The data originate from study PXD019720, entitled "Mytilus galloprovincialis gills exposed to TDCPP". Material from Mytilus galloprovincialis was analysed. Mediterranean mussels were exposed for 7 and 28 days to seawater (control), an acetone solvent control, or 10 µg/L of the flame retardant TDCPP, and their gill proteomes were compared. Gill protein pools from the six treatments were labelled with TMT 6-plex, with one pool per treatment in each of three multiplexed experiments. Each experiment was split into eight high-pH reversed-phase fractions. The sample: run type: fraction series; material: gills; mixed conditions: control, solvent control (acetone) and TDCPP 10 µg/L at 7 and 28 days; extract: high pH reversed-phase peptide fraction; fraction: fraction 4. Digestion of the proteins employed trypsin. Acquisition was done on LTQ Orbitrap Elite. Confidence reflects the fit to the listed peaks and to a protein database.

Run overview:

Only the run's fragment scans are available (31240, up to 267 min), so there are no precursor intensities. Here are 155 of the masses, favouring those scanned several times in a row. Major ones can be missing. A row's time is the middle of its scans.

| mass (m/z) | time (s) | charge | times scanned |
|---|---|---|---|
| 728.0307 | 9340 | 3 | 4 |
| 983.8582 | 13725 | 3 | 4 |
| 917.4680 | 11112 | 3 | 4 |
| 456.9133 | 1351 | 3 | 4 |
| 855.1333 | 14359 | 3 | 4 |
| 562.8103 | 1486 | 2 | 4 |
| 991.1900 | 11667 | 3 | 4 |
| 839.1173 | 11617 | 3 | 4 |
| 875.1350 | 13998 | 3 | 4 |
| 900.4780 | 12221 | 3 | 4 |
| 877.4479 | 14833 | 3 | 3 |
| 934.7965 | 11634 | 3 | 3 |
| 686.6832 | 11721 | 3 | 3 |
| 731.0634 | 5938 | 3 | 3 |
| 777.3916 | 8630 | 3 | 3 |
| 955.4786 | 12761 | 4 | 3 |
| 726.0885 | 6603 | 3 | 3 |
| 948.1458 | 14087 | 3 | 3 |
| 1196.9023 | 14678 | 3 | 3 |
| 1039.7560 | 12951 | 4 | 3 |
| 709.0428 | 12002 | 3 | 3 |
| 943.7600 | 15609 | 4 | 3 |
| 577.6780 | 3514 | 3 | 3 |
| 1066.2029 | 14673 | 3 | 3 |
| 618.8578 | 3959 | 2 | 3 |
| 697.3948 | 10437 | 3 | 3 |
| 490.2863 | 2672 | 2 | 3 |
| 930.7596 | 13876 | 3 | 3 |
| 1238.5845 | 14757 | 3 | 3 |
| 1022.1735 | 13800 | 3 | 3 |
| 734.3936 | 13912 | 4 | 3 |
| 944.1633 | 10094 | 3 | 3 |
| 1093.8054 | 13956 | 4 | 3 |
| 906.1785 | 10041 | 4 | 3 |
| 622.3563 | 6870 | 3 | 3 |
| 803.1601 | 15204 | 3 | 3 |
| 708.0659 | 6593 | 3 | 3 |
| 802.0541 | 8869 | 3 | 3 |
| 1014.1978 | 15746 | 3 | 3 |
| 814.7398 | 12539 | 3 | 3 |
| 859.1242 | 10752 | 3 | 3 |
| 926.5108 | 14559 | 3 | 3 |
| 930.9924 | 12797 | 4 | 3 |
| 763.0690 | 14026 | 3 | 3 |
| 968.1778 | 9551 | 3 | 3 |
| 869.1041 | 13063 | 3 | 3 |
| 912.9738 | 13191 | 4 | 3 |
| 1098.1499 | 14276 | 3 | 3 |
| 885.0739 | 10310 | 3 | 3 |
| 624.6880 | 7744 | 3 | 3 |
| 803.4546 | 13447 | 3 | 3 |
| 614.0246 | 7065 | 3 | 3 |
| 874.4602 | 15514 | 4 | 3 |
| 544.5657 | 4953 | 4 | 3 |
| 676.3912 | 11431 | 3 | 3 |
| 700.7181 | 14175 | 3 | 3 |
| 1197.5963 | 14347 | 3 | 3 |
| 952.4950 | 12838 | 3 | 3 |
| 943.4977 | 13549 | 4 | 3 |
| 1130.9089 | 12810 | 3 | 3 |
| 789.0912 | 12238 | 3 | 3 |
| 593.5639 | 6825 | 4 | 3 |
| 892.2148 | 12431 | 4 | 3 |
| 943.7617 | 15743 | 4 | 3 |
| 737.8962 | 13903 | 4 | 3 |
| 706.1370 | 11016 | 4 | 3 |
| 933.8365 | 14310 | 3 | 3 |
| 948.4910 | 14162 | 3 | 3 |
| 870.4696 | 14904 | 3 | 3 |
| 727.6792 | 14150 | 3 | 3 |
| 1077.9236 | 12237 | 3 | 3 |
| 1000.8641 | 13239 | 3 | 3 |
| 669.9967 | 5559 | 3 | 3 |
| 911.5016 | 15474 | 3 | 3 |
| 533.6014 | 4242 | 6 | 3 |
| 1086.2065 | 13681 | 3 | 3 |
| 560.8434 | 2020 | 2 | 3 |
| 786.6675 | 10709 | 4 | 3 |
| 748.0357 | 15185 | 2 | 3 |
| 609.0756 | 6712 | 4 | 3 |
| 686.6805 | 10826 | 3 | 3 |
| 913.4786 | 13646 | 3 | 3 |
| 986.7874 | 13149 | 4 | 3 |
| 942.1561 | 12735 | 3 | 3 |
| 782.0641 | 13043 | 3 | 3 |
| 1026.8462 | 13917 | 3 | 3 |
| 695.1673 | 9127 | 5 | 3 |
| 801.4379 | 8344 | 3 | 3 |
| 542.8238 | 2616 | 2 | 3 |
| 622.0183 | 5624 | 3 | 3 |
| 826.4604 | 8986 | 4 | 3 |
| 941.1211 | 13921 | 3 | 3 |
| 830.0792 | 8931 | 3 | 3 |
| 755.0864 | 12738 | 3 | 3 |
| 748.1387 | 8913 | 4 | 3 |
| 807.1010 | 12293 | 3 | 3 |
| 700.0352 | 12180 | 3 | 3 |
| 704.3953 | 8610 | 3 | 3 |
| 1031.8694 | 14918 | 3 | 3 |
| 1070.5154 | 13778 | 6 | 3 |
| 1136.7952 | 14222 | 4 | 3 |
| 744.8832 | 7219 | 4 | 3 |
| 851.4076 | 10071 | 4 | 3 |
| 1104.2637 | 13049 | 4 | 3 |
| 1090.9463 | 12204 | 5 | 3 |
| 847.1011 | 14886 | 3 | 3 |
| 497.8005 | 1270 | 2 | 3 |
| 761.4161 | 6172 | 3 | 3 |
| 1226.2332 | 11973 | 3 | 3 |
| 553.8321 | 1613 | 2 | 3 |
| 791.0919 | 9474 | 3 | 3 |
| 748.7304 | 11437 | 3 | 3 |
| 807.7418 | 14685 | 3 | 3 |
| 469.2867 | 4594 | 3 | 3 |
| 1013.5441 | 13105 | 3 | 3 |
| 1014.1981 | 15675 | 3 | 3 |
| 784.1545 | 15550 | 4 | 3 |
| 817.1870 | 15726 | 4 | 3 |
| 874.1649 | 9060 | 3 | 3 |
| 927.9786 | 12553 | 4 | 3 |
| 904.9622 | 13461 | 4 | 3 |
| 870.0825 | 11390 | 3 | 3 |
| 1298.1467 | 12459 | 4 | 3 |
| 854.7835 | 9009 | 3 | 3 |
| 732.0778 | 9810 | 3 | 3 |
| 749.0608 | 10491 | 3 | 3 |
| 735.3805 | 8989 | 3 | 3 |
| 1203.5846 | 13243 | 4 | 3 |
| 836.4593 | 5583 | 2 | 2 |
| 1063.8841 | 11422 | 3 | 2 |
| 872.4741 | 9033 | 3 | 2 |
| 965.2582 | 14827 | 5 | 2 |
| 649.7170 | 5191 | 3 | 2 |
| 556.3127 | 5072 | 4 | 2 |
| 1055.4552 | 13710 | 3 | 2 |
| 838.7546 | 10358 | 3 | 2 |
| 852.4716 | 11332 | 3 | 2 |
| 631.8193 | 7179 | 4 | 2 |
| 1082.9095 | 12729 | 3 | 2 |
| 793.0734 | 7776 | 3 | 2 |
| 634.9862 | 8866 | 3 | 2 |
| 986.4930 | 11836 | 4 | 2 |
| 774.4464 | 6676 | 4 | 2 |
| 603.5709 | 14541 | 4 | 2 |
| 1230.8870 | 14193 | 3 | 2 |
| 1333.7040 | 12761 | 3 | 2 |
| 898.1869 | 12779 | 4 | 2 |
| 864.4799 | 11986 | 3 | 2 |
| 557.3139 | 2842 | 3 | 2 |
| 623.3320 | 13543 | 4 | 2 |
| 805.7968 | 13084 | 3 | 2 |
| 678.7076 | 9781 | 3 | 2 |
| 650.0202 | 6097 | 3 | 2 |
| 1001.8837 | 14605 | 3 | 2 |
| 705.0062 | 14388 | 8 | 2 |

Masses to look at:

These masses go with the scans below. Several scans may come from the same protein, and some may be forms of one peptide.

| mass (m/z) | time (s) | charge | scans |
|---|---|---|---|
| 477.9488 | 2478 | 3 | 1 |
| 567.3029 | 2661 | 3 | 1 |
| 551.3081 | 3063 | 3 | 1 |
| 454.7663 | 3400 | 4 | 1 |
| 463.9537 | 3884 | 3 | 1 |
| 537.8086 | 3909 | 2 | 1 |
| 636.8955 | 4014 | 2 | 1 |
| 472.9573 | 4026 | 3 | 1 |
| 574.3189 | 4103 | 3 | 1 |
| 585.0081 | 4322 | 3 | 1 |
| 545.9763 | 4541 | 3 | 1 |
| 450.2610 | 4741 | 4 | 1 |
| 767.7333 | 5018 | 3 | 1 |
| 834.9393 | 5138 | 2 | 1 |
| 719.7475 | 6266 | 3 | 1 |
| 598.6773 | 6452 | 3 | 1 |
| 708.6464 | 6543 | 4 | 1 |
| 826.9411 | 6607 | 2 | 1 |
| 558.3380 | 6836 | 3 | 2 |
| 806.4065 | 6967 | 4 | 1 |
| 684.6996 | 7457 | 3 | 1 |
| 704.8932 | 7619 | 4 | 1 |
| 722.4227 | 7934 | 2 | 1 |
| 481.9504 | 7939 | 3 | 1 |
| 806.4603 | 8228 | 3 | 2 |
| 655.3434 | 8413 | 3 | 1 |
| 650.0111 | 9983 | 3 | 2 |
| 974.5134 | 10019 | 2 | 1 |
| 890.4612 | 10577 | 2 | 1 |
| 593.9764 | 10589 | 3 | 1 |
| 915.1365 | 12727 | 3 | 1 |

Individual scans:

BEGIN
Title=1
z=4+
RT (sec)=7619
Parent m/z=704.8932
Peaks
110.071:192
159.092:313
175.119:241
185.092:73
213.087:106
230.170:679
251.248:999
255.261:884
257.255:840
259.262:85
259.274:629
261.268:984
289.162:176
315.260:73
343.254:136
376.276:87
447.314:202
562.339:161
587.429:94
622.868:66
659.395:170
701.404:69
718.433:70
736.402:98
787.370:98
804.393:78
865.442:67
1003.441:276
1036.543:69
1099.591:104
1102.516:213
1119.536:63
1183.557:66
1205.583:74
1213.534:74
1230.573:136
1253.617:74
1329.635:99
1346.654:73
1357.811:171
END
Annotation: 175.119 is y1 | 230.170 is intact tag | 289.162 is y2 | 315.260 is a1 | 343.254 is b1 | 622.868 is b7²⁺ | 701.404 is b4 | 787.370 is y6-NH3 | 804.393 is y6 | 1003.441 is y8-NH3 | 1102.516 is y9-NH3 | 1119.536 is y9 | 1230.573 is y10-NH3 | 1329.635 is y11-NH3 | 1346.654 is y11 | 1357.811 is b8
Putative peptide: [TMT6plex]-LTQEK[TMT6plex]GELIVQVTDTERENR (0.90)
Protein: Rootletin (MGAL_10B030738, A0A8B6DTX0)

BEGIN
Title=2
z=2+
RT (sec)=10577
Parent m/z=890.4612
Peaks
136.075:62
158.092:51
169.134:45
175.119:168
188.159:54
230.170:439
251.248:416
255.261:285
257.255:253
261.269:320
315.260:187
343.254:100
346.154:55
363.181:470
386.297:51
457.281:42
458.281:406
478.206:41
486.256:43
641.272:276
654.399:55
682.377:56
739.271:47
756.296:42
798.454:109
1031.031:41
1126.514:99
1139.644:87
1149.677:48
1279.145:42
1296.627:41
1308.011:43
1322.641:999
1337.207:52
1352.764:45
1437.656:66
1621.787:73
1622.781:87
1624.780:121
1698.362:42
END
Annotation: 136.075 is Y immonium | 158.092 is y1-NH3 | 175.119 is y1 | 230.170 is intact tag | 315.260 is a1 | 343.254 is b1 | 346.154 is y3-NH3 | 363.181 is y3 | 458.281 is b2 | 478.206 is y4 | 641.272 is y5 | 654.399 is b4 | 739.271 is y6-NH3 | 756.296 is y6 | 798.454 is b6 | 1126.514 is y10 | 1139.644 is b9 | 1322.641 is y12 | 1437.656 is y13
Putative peptide: [TMT6plex]-IDPVSGLIDYDGMR (0.99)
Protein: Serine hydroxymethyltransferase (MGAL_10B048734, A0A8B6GKD8)

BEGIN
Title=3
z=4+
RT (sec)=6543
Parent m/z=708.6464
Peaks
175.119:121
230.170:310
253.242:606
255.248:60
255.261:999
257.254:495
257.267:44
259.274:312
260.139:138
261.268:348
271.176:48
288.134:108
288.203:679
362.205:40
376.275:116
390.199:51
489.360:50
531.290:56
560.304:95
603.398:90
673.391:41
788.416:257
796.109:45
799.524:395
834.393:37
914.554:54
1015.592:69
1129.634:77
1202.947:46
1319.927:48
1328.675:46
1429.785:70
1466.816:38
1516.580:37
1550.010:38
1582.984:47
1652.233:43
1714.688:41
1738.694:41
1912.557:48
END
Annotation: 175.119 is y1 | 230.170 is intact tag | 271.176 is y2-NH3 | 288.203 is y2 | 362.205 is a1 | 390.199 is b1 | 531.290 is y5 | 560.304 is b3 | 673.391 is b4 | 788.416 is b5 | 1429.785 is y11
Putative peptide: [TMT6plex]-C[Carbamidomethyl]AVLDEQK[TMT6plex]ANVQK[TMT6plex]EAGDLR (0.90)
Protein: Rootletin (MGAL_10B030738, A0A8B6DTX0)

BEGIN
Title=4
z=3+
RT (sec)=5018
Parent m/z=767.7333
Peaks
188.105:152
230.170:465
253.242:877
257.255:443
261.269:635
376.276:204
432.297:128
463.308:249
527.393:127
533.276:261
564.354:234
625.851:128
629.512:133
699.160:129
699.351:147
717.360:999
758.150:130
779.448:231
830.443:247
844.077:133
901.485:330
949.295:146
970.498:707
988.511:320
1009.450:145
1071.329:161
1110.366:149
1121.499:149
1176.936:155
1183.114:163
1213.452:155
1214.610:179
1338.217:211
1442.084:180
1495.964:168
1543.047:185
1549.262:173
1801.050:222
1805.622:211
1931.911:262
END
Annotation: 230.170 is intact tag | 376.276 is y1 | 463.308 is y2 | 533.276 is b3 | 564.354 is y3 | 699.351 is b5-H2O | 717.360 is b5 | 779.448 is y5 | 830.443 is b6 | 901.485 is b7 | 970.498 is b8-H2O | 988.511 is b8 | 1214.610 is y10
Putative peptide: [TMT6plex]-ESSPSIASVSSSSSSQTSK[TMT6plex] (0.99)
Protein: SLIT-ROBO Rho GTPase activating protein (MGAL_10B058231, A0A8B6C944)

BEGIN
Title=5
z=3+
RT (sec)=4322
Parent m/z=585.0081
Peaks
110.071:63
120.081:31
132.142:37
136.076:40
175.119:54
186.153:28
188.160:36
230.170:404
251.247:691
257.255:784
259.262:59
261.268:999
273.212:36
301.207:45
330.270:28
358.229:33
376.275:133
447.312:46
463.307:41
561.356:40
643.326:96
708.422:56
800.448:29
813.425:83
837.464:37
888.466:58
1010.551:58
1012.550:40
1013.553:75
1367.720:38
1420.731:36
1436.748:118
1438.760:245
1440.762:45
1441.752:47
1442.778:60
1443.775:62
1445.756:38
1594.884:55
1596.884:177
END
Annotation: 120.081 is F immonium | 230.170 is intact tag | 273.212 is a1 | 301.207 is b1 | 376.275 is y1 | 447.312 is y2 | 561.356 is y3 | 708.422 is y4 | 837.464 is y5
Putative peptide: [TMT6plex]-AEK[TMT6plex]EEFNAK[TMT6plex] (0.90)
Protein: Golgin subfamily A member 4 (MGAL_10B085350, A0A8B6FPG0)

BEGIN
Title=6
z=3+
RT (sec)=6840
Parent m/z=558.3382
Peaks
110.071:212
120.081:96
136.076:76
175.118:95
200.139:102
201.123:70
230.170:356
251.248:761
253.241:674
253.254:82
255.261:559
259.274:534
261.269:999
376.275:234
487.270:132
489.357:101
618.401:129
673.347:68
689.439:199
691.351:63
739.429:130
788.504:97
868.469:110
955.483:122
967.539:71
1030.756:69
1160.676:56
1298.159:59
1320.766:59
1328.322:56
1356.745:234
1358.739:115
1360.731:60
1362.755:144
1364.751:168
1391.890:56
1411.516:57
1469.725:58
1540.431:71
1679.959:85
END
Annotation: 230.170 is intact tag | 376.275 is y1 | 487.270 is b3 | 489.357 is y2 | 618.401 is y3 | 689.439 is y4 | 739.429 is b5-NH3 | 788.504 is y5 | 868.469 is b6-NH3 | 967.539 is b7-NH3
Putative peptide: [TMT6plex]-EGALREVAELK[TMT6plex] (0.99)
Protein: Rootletin (MGAL_10B030738, A0A8B6DTX0)

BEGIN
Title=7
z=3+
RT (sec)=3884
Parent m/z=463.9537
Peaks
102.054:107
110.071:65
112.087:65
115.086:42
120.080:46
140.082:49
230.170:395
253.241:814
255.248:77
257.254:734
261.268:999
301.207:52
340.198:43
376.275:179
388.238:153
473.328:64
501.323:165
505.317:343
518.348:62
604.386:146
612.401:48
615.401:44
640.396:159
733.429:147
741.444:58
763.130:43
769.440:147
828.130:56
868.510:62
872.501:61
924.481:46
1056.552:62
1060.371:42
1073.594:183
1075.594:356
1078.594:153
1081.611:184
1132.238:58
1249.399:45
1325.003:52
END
Annotation: 102.054 is E immonium | 112.087 is R-NH3 immonium | 230.170 is intact tag | 301.207 is b1 | 376.275 is y1 | 388.238 is b2 | 473.328 is a3 | 501.323 is b3 | 505.317 is y2 | 604.386 is y3 | 640.396 is b4-NH3 | 733.429 is y4 | 769.440 is b5-NH3 | 868.510 is b6-NH3 | 872.501 is y5-NH3
Putative peptide: [TMT6plex]-ASLREVEK[TMT6plex] (0.98)
Protein: Rootletin (MGAL_10B030738, A0A8B6DTX0)

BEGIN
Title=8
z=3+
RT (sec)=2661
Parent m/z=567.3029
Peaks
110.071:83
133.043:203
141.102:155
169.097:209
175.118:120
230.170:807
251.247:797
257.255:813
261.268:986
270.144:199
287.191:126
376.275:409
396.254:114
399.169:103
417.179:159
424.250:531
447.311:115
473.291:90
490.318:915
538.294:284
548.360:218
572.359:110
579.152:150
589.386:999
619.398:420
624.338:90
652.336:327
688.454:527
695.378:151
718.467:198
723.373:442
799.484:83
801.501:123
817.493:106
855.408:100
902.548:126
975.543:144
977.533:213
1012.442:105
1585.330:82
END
Annotation: 110.071 is H immonium | 133.043 is C(cam) immonium | 230.170 is intact tag | 287.191 is b1 | 376.275 is y1 | 396.254 is a2 | 424.250 is b2 | 473.291 is y2-NH3 | 490.318 is y2 | 538.294 is b3 | 572.359 is y3-NH3 | 589.386 is y3 | 624.338 is a4 | 652.336 is b4 | 688.454 is y4 | 695.378 is a5 | 723.373 is b5 | 799.484 is y5-H2O | 817.493 is y5 | 977.533 is y6 | 1012.442 is b7
Putative peptide: [TMT6plex]-GHNNAC[Carbamidomethyl]EVVNK[TMT6plex] (0.99)
Protein: SLIT-ROBO Rho GTPase activating protein (MGAL_10B058231, A0A8B6C944)

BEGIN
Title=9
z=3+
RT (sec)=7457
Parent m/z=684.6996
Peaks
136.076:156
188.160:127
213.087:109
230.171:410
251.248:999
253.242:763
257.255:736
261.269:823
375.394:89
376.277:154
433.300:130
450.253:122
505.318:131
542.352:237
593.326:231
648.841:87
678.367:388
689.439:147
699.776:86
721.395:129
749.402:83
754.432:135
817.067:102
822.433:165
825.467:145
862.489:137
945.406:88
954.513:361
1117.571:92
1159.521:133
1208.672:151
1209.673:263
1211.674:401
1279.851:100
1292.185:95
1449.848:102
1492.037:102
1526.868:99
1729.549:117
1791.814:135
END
Annotation: 136.076 is Y immonium | 230.171 is intact tag | 376.277 is y1 | 433.300 is y2 | 542.352 is b3 | 593.326 is y3 | 721.395 is y4 | 754.432 is b5 | 822.433 is y5 | 825.467 is b6 | 954.513 is b7 | 1117.571 is b8
Putative peptide: [TMT6plex]-VVNPDAEYLTQC[Carbamidomethyl]GK[TMT6plex] (0.99)
Protein: Uncharacterized protein (AM593_06111, A0A3L5TR23)
Likely co-fragmented peptide: [TMT6plex]-GYLDAIEK[TMT6plex] (2+), giving 450.253 is b2 | 505.318 is y2 | 678.367 is b4 | 689.439 is y4 | 749.402 is b5 | 862.489 is b6

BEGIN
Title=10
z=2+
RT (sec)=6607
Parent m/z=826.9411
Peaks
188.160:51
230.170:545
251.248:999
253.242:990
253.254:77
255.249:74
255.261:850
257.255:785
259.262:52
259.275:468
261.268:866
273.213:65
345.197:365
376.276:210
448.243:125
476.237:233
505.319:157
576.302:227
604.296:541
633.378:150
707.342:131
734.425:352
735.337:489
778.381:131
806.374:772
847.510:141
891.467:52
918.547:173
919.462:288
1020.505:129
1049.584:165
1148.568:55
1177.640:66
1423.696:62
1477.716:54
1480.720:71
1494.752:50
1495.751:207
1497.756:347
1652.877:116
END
Annotation: 230.170 is intact tag | 345.197 is b1 | 376.276 is y1 | 448.243 is a2 | 476.237 is b2 | 505.319 is y2 | 576.302 is a3 | 604.296 is b3 | 633.378 is y3 | 707.342 is a4 | 734.425 is y4 | 735.337 is b4 | 778.381 is a5 | 806.374 is b5 | 847.510 is y5 | 891.467 is a6 | 918.547 is y6 | 919.462 is b6 | 1020.505 is b7 | 1049.584 is y7 | 1148.568 is b8 | 1177.640 is y8 | 1652.877 is precursor
Putative peptide: [TMT6plex]-DMQMAITQEK[TMT6plex] (0.99)
Protein: Rootletin (MGAL_10B030738, A0A8B6DTX0)

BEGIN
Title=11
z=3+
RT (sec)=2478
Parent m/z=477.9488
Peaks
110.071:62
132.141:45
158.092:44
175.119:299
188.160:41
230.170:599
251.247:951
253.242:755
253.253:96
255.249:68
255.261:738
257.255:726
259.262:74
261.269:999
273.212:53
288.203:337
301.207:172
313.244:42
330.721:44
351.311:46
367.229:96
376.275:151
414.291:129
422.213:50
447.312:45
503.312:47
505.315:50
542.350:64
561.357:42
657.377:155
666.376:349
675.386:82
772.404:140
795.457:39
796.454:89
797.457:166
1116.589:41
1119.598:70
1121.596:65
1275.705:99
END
Annotation: 158.092 is y1-NH3 | 175.119 is y1 | 230.170 is intact tag | 273.212 is a1 | 301.207 is b1 | 330.721 is y3²⁺ | 414.291 is b2 | 542.350 is b3 | 657.377 is b4 | 772.404 is b5
Putative peptide: [TMT6plex]-ALQDN[Deamidated]K[TMT6plex]QR (0.90)
Protein: Rootletin (MGAL_10B030738, A0A8B6DTX0)

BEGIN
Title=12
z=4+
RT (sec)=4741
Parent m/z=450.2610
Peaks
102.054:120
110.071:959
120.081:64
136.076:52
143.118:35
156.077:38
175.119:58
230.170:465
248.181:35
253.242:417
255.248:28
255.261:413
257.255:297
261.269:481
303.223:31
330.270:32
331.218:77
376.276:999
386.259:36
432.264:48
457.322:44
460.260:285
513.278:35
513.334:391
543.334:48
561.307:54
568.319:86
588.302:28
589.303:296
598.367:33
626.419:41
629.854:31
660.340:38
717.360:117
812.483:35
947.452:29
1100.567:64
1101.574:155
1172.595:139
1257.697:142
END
Annotation: 102.054 is E immonium | 110.071 is H immonium | 230.170 is intact tag | 303.223 is a1 | 331.218 is b1 | 376.276 is y1 | 432.264 is a2 | 460.260 is b2 | 513.334 is y2 | 561.307 is a3 | 589.303 is b3 | 626.419 is y3 | 660.340 is b4 | 717.360 is b5 | 812.483 is y5 | 1101.574 is b8
Putative peptide: [TMT6plex]-TEEAGLRDALHK[TMT6plex] (0.99)
Protein: Rootletin (MGAL_10B030738, A0A8B6DTX0)

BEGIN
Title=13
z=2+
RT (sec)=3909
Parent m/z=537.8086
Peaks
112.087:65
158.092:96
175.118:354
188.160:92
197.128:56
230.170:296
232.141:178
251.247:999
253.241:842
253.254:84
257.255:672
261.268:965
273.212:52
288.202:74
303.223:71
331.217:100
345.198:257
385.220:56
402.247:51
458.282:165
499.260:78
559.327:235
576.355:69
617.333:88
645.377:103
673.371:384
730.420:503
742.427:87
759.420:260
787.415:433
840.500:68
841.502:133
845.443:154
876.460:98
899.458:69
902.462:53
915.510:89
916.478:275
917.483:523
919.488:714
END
Annotation: 112.087 is R-NH3 immonium | 158.092 is y1-NH3 | 175.118 is y1 | 230.170 is intact tag | 288.202 is y2 | 345.198 is b1 | 385.220 is y3-NH3 | 402.247 is y3 | 458.282 is b2 | 499.260 is y4-NH3 | 559.327 is b3 | 617.333 is y5 | 645.377 is a4 | 673.371 is b4 | 730.420 is y6 | 759.420 is a5 | 787.415 is b5
Putative peptide: [TMT6plex]-DLTNNIR (0.90)
Protein: Rootletin (MGAL_10B030738, A0A8B6DTX0)

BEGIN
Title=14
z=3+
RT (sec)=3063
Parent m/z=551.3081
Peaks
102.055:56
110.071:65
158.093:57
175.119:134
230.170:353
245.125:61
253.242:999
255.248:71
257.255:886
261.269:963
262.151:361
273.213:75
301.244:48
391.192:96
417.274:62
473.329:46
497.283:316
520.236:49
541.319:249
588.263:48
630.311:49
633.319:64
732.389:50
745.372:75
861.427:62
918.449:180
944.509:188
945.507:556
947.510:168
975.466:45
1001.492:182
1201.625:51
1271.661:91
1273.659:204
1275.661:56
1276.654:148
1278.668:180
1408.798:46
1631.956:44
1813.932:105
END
Annotation: 102.055 is E immonium | 158.093 is y1-NH3 | 175.119 is y1 | 230.170 is intact tag | 245.125 is y2-NH3 | 262.151 is y2 | 391.192 is y3 | 520.236 is y4 | 633.319 is y5 | 732.389 is y6 | 861.427 is y7 | 918.449 is y8 | 1001.492 is y9-CH4SO
Putative peptide: [TMT6plex]-K[TMT6plex]M[Oxidation]GEVIEESR (0.90)
Protein: Rootletin (MGAL_10B030738, A0A8B6DTX0)

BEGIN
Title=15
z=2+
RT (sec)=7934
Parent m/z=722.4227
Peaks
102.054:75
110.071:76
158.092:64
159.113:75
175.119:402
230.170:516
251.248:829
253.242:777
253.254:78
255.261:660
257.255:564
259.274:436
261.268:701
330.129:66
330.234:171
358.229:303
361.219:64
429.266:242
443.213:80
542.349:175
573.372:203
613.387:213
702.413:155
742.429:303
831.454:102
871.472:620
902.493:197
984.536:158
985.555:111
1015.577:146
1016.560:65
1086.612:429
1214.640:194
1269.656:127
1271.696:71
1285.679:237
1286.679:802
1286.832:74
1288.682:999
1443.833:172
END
Annotation: 102.054 is E immonium | 158.092 is y1-NH3 | 175.119 is y1 | 230.170 is intact tag | 330.129 is internal AEE | 330.234 is a1 | 358.229 is b1 | 361.219 is y3 | 429.266 is b2 | 443.213 is internal LAEE | 542.349 is b3 | 573.372 is y5 | 613.387 is b4 | 702.413 is y6 | 742.429 is b5 | 831.454 is y7 | 871.472 is b6 | 902.493 is y8 | 1015.577 is y9 | 1086.612 is y10 | 1443.833 is precursor
Putative peptide: [TMT6plex]-QALAEELVSVR (0.99)
Protein: Rootletin (MGAL_10B030738, A0A8B6DTX0)

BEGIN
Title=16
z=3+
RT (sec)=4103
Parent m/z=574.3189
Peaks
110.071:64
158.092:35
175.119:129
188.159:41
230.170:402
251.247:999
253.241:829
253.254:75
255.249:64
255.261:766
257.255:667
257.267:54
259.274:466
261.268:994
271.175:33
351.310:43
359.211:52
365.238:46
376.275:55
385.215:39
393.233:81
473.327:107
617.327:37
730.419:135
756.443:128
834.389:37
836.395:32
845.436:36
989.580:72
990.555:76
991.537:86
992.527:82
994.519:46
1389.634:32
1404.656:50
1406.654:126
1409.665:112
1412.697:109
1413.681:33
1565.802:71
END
Relative to scan 13, this peptide measures about 646.33 Da heavier. Shared peaks include scan 13's y1, y5 and y6. Moved by the same mass: scan 13's b1 to 991.537 (b4 here).
Annotation: 158.092 is y1-NH3 | 175.119 is y1 | 230.170 is intact tag | 271.175 is y2-NH3 | 359.211 is b1 | 385.215 is y3-NH3 | 617.327 is y5 | 730.419 is y6 | 845.436 is y7 | 991.537 is b4
Putative peptide: [TMT6plex]-EC[Carbamidomethyl]K[TMT6plex]DLTNNIR (0.90)
Protein: Rootletin (MGAL_10B030738, A0A8B6DTX0)

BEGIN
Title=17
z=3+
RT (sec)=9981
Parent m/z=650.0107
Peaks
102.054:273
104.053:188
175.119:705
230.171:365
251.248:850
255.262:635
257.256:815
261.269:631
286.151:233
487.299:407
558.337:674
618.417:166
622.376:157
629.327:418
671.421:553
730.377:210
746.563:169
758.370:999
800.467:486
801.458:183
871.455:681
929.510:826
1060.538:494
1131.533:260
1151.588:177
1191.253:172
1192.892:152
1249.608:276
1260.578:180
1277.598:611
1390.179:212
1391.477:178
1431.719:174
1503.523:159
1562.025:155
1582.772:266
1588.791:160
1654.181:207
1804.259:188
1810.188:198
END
Annotation: 102.054 is E immonium | 104.053 is M immonium | 175.119 is y1 | 230.171 is intact tag | 286.151 is y2-NH3 | 487.299 is y4 | 558.337 is y5 | 629.327 is b3-NH3 | 671.421 is y6 | 758.370 is b4-NH3 | 800.467 is y7 | 871.455 is b5-NH3 | 929.510 is y8 | 1060.538 is y9 | 1131.533 is b7-NH3 | 1249.608 is a8 | 1260.578 is b8-NH3 | 1277.598 is b8 | 1431.719 is y12
Putative peptide: [TMT6plex]-MREELMEELAALQR (0.99)
Protein: Rootletin (MGAL_10B030738, A0A8B6DTX0)

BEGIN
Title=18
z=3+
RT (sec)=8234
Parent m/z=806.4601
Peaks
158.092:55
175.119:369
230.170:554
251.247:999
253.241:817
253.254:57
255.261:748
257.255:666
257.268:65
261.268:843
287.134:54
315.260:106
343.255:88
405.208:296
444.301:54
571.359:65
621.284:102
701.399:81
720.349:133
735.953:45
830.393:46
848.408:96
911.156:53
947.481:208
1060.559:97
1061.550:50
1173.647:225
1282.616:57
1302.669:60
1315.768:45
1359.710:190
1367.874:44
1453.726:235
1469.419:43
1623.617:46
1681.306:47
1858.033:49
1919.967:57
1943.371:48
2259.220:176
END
Compared with scan 1, the neutral mass is about 399.19 Da lighter. The peaks in common include that scan's b1, b4 and y1. Moved by the same mass: scan 1's y6 to 405.208 (y3 here), y9 to 720.349 (y6 here), y11 to 947.481 (y8 here).
Annotation: 158.092 is y1-NH3 | 175.119 is y1 | 230.170 is intact tag | 287.134 is y2-NH3 | 315.260 is a1 | 343.255 is b1 | 405.208 is y3 | 444.301 is b2 | 621.284 is y5 | 701.399 is b4 | 720.349 is y6 | 735.953 is b9²⁺ | 830.393 is y7-H2O | 848.408 is y7 | 947.481 is y8 | 1060.559 is y9 | 1173.647 is y10 | 1302.669 is y11 | 1359.710 is y12
Putative peptide: [TMT6plex]-LTQEK[TMT6plex]GELIVQVTDTER (0.99)
Protein: Rootletin (MGAL_10B030738, A0A8B6DTX0)

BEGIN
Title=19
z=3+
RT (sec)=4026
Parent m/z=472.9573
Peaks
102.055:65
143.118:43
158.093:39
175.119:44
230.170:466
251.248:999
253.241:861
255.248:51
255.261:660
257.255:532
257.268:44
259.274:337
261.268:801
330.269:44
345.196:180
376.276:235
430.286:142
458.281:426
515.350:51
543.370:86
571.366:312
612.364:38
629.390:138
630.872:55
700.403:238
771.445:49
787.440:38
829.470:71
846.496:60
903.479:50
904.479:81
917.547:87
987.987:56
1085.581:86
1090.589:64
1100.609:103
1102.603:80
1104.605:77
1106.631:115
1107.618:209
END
Annotation: 102.055 is E immonium | 230.170 is intact tag | 345.196 is b1 | 376.276 is y1 | 430.286 is a2 | 458.281 is b2 | 515.350 is y2-NH3 | 543.370 is a3 | 571.366 is b3 | 629.390 is y3-NH3 | 700.403 is b4 | 771.445 is b5 | 829.470 is y5-NH3 | 846.496 is y5
Putative peptide: [TMT6plex]-DLIEANRK[TMT6plex] (0.99)
Protein: Rootletin (MGAL_10B030738, A0A8B6DTX0)

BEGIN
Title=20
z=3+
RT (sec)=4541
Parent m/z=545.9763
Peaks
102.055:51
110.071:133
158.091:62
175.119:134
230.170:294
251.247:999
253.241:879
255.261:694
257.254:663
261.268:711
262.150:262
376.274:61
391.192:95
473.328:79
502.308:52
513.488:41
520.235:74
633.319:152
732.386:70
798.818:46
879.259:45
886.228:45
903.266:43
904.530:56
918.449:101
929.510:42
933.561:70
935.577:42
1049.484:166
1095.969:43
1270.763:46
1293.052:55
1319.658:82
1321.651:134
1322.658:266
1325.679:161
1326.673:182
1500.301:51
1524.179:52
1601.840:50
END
Relative to scan 14, the neutral mass is about 16.00 Da lighter. The peaks in common include scan 14's y1, y2, y3, y4, y5, y6 and y8.
Annotation: 102.055 is E immonium | 158.091 is y1-NH3 | 175.119 is y1 | 230.170 is intact tag | 262.150 is y2 | 391.192 is y3 | 502.308 is b5²⁺ | 520.235 is y4 | 633.319 is y5 | 732.386 is y6 | 904.530 is b4 | 918.449 is y8 | 1049.484 is y9
Putative peptide: [TMT6plex]-K[TMT6plex]MGEVIEESR (0.99)
Protein: Rootletin (MGAL_10B030738, A0A8B6DTX0)

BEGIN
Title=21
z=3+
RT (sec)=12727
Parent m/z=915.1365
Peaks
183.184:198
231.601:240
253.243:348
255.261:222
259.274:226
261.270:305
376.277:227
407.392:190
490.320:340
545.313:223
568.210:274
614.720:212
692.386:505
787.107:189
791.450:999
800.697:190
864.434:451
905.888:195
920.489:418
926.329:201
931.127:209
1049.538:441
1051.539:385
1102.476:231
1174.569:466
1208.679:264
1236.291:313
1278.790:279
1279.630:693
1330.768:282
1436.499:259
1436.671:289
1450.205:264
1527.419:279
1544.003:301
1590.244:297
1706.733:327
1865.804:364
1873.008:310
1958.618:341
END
Annotation: 376.277 is y1 | 490.320 is y2 | 545.313 is b3 | 692.386 is b4 | 791.450 is b5 | 920.489 is b6 | 1049.538 is b7 | 1279.630 is b9
Putative peptide: [TMT6plex]-VTDFVEETEISAQSIGDAMNK[TMT6plex] selected as M+1 (0.90)
Protein: Nascent polypeptide-associated complex subunit alpha-like UBA domain-containing protein (MGAL_10B042351, A0A8B6DV99)

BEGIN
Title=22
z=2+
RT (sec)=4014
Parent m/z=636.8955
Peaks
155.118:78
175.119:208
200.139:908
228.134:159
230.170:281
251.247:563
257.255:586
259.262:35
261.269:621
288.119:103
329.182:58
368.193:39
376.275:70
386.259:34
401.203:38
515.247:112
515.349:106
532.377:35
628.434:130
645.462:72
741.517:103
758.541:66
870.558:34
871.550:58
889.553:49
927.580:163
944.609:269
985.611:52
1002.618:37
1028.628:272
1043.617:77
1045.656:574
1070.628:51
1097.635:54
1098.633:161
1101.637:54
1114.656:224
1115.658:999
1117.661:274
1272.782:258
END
Annotation: 175.119 is y1 | 230.170 is intact tag | 515.247 is b5 | 515.349 is y2-NH3 | 532.377 is y2 | 628.434 is y3-NH3 | 645.462 is y3 | 741.517 is y4-NH3 | 758.541 is y4 | 1272.782 is precursor
Putative peptide: DAIQSLLK[TMT6plex]R (0.70) / something else (0.30)
Protein: Uncharacterized protein (AM593_06111, A0A3L5TR23), if the peptide is right

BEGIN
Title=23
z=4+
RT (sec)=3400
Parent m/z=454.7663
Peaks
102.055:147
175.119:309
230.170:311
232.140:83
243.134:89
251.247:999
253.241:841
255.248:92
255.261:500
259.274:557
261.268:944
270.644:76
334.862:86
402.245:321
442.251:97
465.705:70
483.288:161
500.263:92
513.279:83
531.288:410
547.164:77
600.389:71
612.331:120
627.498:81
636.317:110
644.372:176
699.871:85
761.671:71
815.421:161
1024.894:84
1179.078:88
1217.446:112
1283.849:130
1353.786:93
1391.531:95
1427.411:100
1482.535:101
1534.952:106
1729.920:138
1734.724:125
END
Annotation: 102.055 is E immonium | 175.119 is y1 | 230.170 is intact tag | 402.245 is y3 | 483.288 is b2-NH3 | 513.279 is y4-H2O | 531.288 is y4 | 600.389 is internal K[TMT6plex]IE | 612.331 is b3-NH3 | 644.372 is y5 | 815.421 is b5
Putative peptide: [TMT6plex]-RNEADK[TMT6plex]IELNR (0.95)
Protein: Rootletin (MGAL_10B030738, A0A8B6DTX0)

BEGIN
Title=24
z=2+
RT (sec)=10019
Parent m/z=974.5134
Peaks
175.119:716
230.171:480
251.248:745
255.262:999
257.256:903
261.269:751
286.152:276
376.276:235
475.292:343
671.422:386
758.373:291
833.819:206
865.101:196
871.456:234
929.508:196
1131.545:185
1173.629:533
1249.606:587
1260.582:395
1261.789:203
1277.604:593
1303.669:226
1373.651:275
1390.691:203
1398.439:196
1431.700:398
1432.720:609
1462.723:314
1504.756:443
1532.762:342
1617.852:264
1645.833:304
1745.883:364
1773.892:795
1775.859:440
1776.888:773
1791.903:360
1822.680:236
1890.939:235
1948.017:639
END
Same neutral mass as scan 17, in a different charge state. Shared peaks include that scan's b8, y1, y6, y8 and y12.
Annotation: 175.119 is y1 | 230.171 is intact tag | 286.152 is y2-NH3 | 671.422 is y6 | 758.373 is b4-NH3 | 871.456 is b5-NH3 | 929.508 is y8 | 1131.545 is b7-NH3 | 1173.629 is y10 | 1249.606 is a8 | 1260.582 is b8-NH3 | 1277.604 is b8 | 1373.651 is b9-NH3 | 1390.691 is b9 | 1431.700 is y12 | 1532.762 is b11 | 1617.852 is a12 | 1645.833 is b12 | 1773.892 is b13 | 1948.017 is precursor
Putative peptide: [TMT6plex]-MREELMEELAALQR (0.99)
Protein: Rootletin (MGAL_10B030738, A0A8B6DTX0)

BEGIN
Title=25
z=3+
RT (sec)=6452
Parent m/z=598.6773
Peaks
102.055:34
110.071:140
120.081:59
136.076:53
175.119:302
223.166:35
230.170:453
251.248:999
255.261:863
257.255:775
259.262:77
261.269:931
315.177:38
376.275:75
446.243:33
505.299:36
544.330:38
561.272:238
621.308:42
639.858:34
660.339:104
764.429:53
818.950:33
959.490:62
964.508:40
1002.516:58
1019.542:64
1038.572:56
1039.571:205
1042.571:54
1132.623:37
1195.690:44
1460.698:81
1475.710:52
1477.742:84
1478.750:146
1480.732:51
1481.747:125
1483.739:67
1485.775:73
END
Annotation: 102.055 is E immonium | 120.081 is F immonium | 175.119 is y1 | 230.170 is intact tag | 639.858 is b7²⁺ | 764.429 is y6 | 964.508 is y8
Putative peptide: [TMT6plex]-NK[TMT6plex]EAEFTELVR (0.90)
Protein: Uncharacterized protein (MGAL_10B079211, A0A8B6EH93)

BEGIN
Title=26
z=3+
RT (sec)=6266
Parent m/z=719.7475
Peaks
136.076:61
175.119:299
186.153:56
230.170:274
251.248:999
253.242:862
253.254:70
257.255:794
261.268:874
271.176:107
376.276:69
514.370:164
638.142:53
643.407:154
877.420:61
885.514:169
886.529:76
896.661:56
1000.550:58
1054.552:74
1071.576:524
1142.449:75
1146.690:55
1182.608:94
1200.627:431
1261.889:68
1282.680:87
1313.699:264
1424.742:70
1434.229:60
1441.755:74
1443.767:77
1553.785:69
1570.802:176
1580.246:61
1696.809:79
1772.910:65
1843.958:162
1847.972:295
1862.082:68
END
Annotation: 175.119 is y1 | 230.170 is intact tag | 271.176 is y2-NH3 | 514.370 is y4 | 643.407 is y5 | 885.514 is y7 | 1054.552 is y9-NH3 | 1071.576 is y9 | 1182.608 is y10-H2O | 1200.627 is y10 | 1313.699 is y11 | 1424.742 is y12-NH3 | 1441.755 is y12 | 1553.785 is y13-NH3 | 1570.802 is y13
Putative peptide: [TMT6plex]-K[TMT6plex]EQLEGENQELIIR (0.99)
Protein: Rootletin (MGAL_10B030738, A0A8B6DTX0)

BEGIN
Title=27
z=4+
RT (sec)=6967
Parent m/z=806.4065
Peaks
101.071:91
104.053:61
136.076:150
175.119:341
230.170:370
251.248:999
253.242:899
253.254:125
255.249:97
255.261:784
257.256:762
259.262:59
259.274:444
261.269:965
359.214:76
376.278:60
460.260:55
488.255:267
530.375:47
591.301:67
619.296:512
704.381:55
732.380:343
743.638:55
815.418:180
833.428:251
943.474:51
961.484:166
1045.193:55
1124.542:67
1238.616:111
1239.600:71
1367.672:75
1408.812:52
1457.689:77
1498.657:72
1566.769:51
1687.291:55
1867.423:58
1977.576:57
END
Annotation: 101.071 is Q immonium | 104.053 is M immonium | 136.076 is Y immonium | 175.119 is y1 | 230.170 is intact tag | 359.214 is b1 | 460.260 is a2 | 488.255 is b2 | 591.301 is a3 | 619.296 is b3 | 704.381 is a4 | 732.380 is b4 | 815.418 is b5-H2O | 833.428 is b5 | 943.474 is b6-H2O | 961.484 is b6 | 1124.542 is b7 | 1367.672 is y9 | 1498.657 is b10
Putative peptide: [TMT6plex]-EEMITQYNMEK[TMT6plex]EESNNK[TMT6plex]FDR (0.99)
Protein: Rootletin (MGAL_10B030738, A0A8B6DTX0)

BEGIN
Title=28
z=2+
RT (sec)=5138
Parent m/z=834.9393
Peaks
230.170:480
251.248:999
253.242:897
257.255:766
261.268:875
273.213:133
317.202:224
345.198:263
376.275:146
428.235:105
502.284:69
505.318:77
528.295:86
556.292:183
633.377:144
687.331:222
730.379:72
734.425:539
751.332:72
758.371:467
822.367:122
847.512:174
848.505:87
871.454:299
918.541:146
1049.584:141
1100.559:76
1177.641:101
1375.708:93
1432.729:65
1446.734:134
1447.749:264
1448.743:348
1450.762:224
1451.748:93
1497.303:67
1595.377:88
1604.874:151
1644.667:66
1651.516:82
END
Relative to scan 10, this peptide measures about 16.00 Da heavier. Recurring here: scan 10's y1, y2, y3, y4, y5, y6, y7 and y8. Shifted by that mass: scan 10's b4 to 751.332, b5 to 822.367.
Annotation: 230.170 is intact tag | 317.202 is a1 | 345.198 is b1 | 376.275 is y1 | 428.235 is b2-CH4SO | 505.318 is y2 | 556.292 is b3-CH4SO | 633.377 is y3 | 687.331 is b4-CH4SO | 734.425 is y4 | 751.332 is b4 | 758.371 is b5-CH4SO | 822.367 is b5 | 847.512 is y5 | 871.454 is b6-CH4SO | 918.541 is y6 | 1049.584 is y7 | 1100.559 is b8-CH4SO | 1177.641 is y8
Putative peptide: [TMT6plex]-DM[Oxidation]QMAITQEK[TMT6plex] (0.99)
Protein: Rootletin (MGAL_10B030738, A0A8B6DTX0)

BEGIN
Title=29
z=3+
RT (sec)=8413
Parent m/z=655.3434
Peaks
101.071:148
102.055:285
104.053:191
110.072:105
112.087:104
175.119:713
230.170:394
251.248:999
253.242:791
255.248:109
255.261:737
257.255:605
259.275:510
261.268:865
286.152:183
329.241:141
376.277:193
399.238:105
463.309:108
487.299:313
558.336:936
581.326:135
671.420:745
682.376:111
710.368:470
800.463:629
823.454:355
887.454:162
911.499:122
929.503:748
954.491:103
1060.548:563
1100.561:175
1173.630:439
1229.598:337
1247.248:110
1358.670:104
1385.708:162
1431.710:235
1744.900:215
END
Relative to scan 24, this peptide measures about 16.00 Da heavier. The peaks in common include that scan's y1, y6, y8, y10 and y12.
Annotation: 101.071 is Q immonium | 102.055 is E immonium | 104.053 is M immonium | 112.087 is R-NH3 immonium | 175.119 is y1 | 230.170 is intact tag | 286.152 is y2-NH3 | 399.238 is y3-NH3 | 487.299 is y4 | 558.336 is y5 | 671.420 is y6 | 800.463 is y7 | 887.454 is b5-NH3 | 911.499 is y8-H2O | 929.503 is y8 | 1060.548 is y9 | 1100.561 is b7-CH4SO | 1173.630 is y10 | 1229.598 is b8-CH4SO | 1431.710 is y12
Putative peptide: [TMT6plex]-M[Oxidation]REELMEELAALQR (0.99)
Protein: Rootletin (MGAL_10B030738, A0A8B6DTX0)

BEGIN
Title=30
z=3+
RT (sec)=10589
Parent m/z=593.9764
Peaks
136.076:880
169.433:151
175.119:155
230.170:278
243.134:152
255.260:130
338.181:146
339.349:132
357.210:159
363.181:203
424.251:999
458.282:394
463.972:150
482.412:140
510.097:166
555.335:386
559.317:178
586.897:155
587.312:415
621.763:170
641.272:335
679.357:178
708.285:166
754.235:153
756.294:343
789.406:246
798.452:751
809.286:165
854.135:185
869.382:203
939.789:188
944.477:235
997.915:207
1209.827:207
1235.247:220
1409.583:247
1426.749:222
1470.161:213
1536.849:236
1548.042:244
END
The same neutral mass as scan 2, at another charge and at about the same time. The peaks in common include scan 2's b2, b6, y1, y3, y5 and y6.
Annotation: 136.076 is Y immonium | 175.119 is y1 | 230.170 is intact tag | 357.210 is internal VSGL | 363.181 is y3 | 458.282 is b2 | 555.335 is b3 | 641.272 is y5 | 756.294 is y6 | 798.452 is b6 | 869.382 is y7
Putative peptide: [TMT6plex]-IDPVSGLIDYDGMR (0.99)
Protein: Serine hydroxymethyltransferase (MGAL_10B048734, A0A8B6GKD8)

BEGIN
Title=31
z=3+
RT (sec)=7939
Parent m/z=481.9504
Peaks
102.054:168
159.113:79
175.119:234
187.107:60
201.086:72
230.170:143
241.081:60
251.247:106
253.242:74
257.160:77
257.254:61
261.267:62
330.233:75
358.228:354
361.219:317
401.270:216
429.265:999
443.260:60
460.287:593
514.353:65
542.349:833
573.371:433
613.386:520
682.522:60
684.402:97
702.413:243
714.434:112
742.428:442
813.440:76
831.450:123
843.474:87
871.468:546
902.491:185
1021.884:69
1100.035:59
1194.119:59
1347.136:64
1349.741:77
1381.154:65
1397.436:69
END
The same neutral mass as scan 15, at another charge and at about the same time. Recurring here: that scan's b5, b6, y1, y3, y5, y6, y7 and y8.
Annotation: 102.054 is E immonium | 159.113 is internal VS-CO | 175.119 is y1 | 187.107 is internal VS | 201.086 is internal AE | 230.170 is intact tag | 257.160 is y2-NH3 | 330.233 is a1 | 358.228 is b1 | 361.219 is y3 | 401.270 is a2 | 429.265 is b2 | 443.260 is y4-NH3 | 460.287 is y4 | 514.353 is a3 | 542.349 is b3 | 573.371 is y5 | 613.386 is b4 | 684.402 is y6-H2O | 702.413 is y6 | 714.434 is a5 | 742.428 is b5 | 813.440 is y7-H2O | 831.450 is y7 | 843.474 is a6 | 871.468 is b6 | 902.491 is y8
Putative peptide: [TMT6plex]-QALAEELVSVR (0.99)
Protein: Rootletin (MGAL_10B030738, A0A8B6DTX0)

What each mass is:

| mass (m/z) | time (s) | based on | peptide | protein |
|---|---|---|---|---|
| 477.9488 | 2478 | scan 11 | [TMT6plex]-ALQDN[Deamidated]K[TMT6plex]QR | Rootletin (A0A8B6DTX0) |
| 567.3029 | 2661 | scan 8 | [TMT6plex]-GHNNAC[Carbamidomethyl]EVVNK[TMT6plex] | SLIT-ROBO Rho GTPase activating protein (A0A8B6C944) |
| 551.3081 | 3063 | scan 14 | [TMT6plex]-K[TMT6plex]M[Oxidation]GEVIEESR | Rootletin (A0A8B6DTX0) |
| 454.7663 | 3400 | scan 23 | [TMT6plex]-RNEADK[TMT6plex]IELNR | Rootletin (A0A8B6DTX0) |
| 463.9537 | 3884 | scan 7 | [TMT6plex]-ASLREVEK[TMT6plex] | Rootletin (A0A8B6DTX0) |
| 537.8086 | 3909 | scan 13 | [TMT6plex]-DLTNNIR | Rootletin (A0A8B6DTX0) |
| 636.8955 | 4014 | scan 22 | DAIQSLLK[TMT6plex]R (uncertain) | Uncharacterized protein (A0A3L5TR23), if the peptide is right |
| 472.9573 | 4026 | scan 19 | [TMT6plex]-DLIEANRK[TMT6plex] | Rootletin (A0A8B6DTX0) |
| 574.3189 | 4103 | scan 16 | [TMT6plex]-EC[Carbamidomethyl]K[TMT6plex]DLTNNIR | Rootletin (A0A8B6DTX0) |
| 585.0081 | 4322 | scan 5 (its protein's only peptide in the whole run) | [TMT6plex]-AEK[TMT6plex]EEFNAK[TMT6plex] | Golgin subfamily A member 4 (A0A8B6FPG0) (rests on one peptide) |
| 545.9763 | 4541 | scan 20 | [TMT6plex]-K[TMT6plex]MGEVIEESR | Rootletin (A0A8B6DTX0) |
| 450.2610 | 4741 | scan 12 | [TMT6plex]-TEEAGLRDALHK[TMT6plex] | Rootletin (A0A8B6DTX0) |
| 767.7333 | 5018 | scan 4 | [TMT6plex]-ESSPSIASVSSSSSSQTSK[TMT6plex] | SLIT-ROBO Rho GTPase activating protein (A0A8B6C944) |
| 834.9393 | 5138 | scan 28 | [TMT6plex]-DM[Oxidation]QMAITQEK[TMT6plex] | Rootletin (A0A8B6DTX0) |
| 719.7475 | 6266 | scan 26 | [TMT6plex]-K[TMT6plex]EQLEGENQELIIR | Rootletin (A0A8B6DTX0) |
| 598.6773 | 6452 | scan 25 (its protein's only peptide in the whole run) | [TMT6plex]-NK[TMT6plex]EAEFTELVR | Uncharacterized protein (A0A8B6EH93) (rests on one peptide) |
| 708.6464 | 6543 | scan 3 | [TMT6plex]-C[Carbamidomethyl]AVLDEQK[TMT6plex]ANVQK[TMT6plex]EAGDLR | Rootletin (A0A8B6DTX0) |
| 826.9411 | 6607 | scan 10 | [TMT6plex]-DMQMAITQEK[TMT6plex] | Rootletin (A0A8B6DTX0) |
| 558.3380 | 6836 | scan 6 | [TMT6plex]-EGALREVAELK[TMT6plex] | Rootletin (A0A8B6DTX0) |
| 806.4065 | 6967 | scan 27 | [TMT6plex]-EEMITQYNMEK[TMT6plex]EESNNK[TMT6plex]FDR | Rootletin (A0A8B6DTX0) |
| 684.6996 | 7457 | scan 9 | [TMT6plex]-VVNPDAEYLTQC[Carbamidomethyl]GK[TMT6plex] | Uncharacterized protein (A0A3L5TR23) |
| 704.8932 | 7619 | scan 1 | [TMT6plex]-LTQEK[TMT6plex]GELIVQVTDTERENR | Rootletin (A0A8B6DTX0) |
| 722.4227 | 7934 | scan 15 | [TMT6plex]-QALAEELVSVR | Rootletin (A0A8B6DTX0) |
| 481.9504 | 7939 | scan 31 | [TMT6plex]-QALAEELVSVR | Rootletin (A0A8B6DTX0) |
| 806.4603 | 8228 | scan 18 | [TMT6plex]-LTQEK[TMT6plex]GELIVQVTDTER | Rootletin (A0A8B6DTX0) |
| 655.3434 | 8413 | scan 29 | [TMT6plex]-M[Oxidation]REELMEELAALQR | Rootletin (A0A8B6DTX0) |
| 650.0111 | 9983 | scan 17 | [TMT6plex]-MREELMEELAALQR | Rootletin (A0A8B6DTX0) |
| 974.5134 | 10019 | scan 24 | [TMT6plex]-MREELMEELAALQR | Rootletin (A0A8B6DTX0) |
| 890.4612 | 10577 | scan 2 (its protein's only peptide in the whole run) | [TMT6plex]-IDPVSGLIDYDGMR | Serine hydroxymethyltransferase (A0A8B6GKD8) (rests on one peptide) |
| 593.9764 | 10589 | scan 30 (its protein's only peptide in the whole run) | [TMT6plex]-IDPVSGLIDYDGMR | Serine hydroxymethyltransferase (A0A8B6GKD8) (rests on one peptide) |
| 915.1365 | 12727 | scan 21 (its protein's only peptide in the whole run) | [TMT6plex]-VTDFVEETEISAQSIGDAMNK[TMT6plex] selected as M+1 | Nascent polypeptide-associated complex subunit alpha-like UBA domain-containing protein (A0A8B6DV99) (rests on one peptide) |

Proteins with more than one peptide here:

- Scans 1, 3, 6, 7, 10, 11, 12, 13, 14, 15, 16, 17, 18, 19, 20, 23, 24, 26, 27, 28, 29 and 31: 17 peptides of Rootletin (MGAL_10B030738, A0A8B6DTX0). These scans cover residues 768-779, 883-893, 913-932, 966-979, 1018-1027, 1053-1086, 1173-1182, 1189-1199, 1215-1222, 1267-1312 and 1390-1399 of its 1630 residues.
- Scans 4 and 8: 2 peptides of SLIT-ROBO Rho GTPase activating protein (MGAL_10B058231, A0A8B6C944). These scans cover residues 291-301 and 822-840 of its 1145 residues.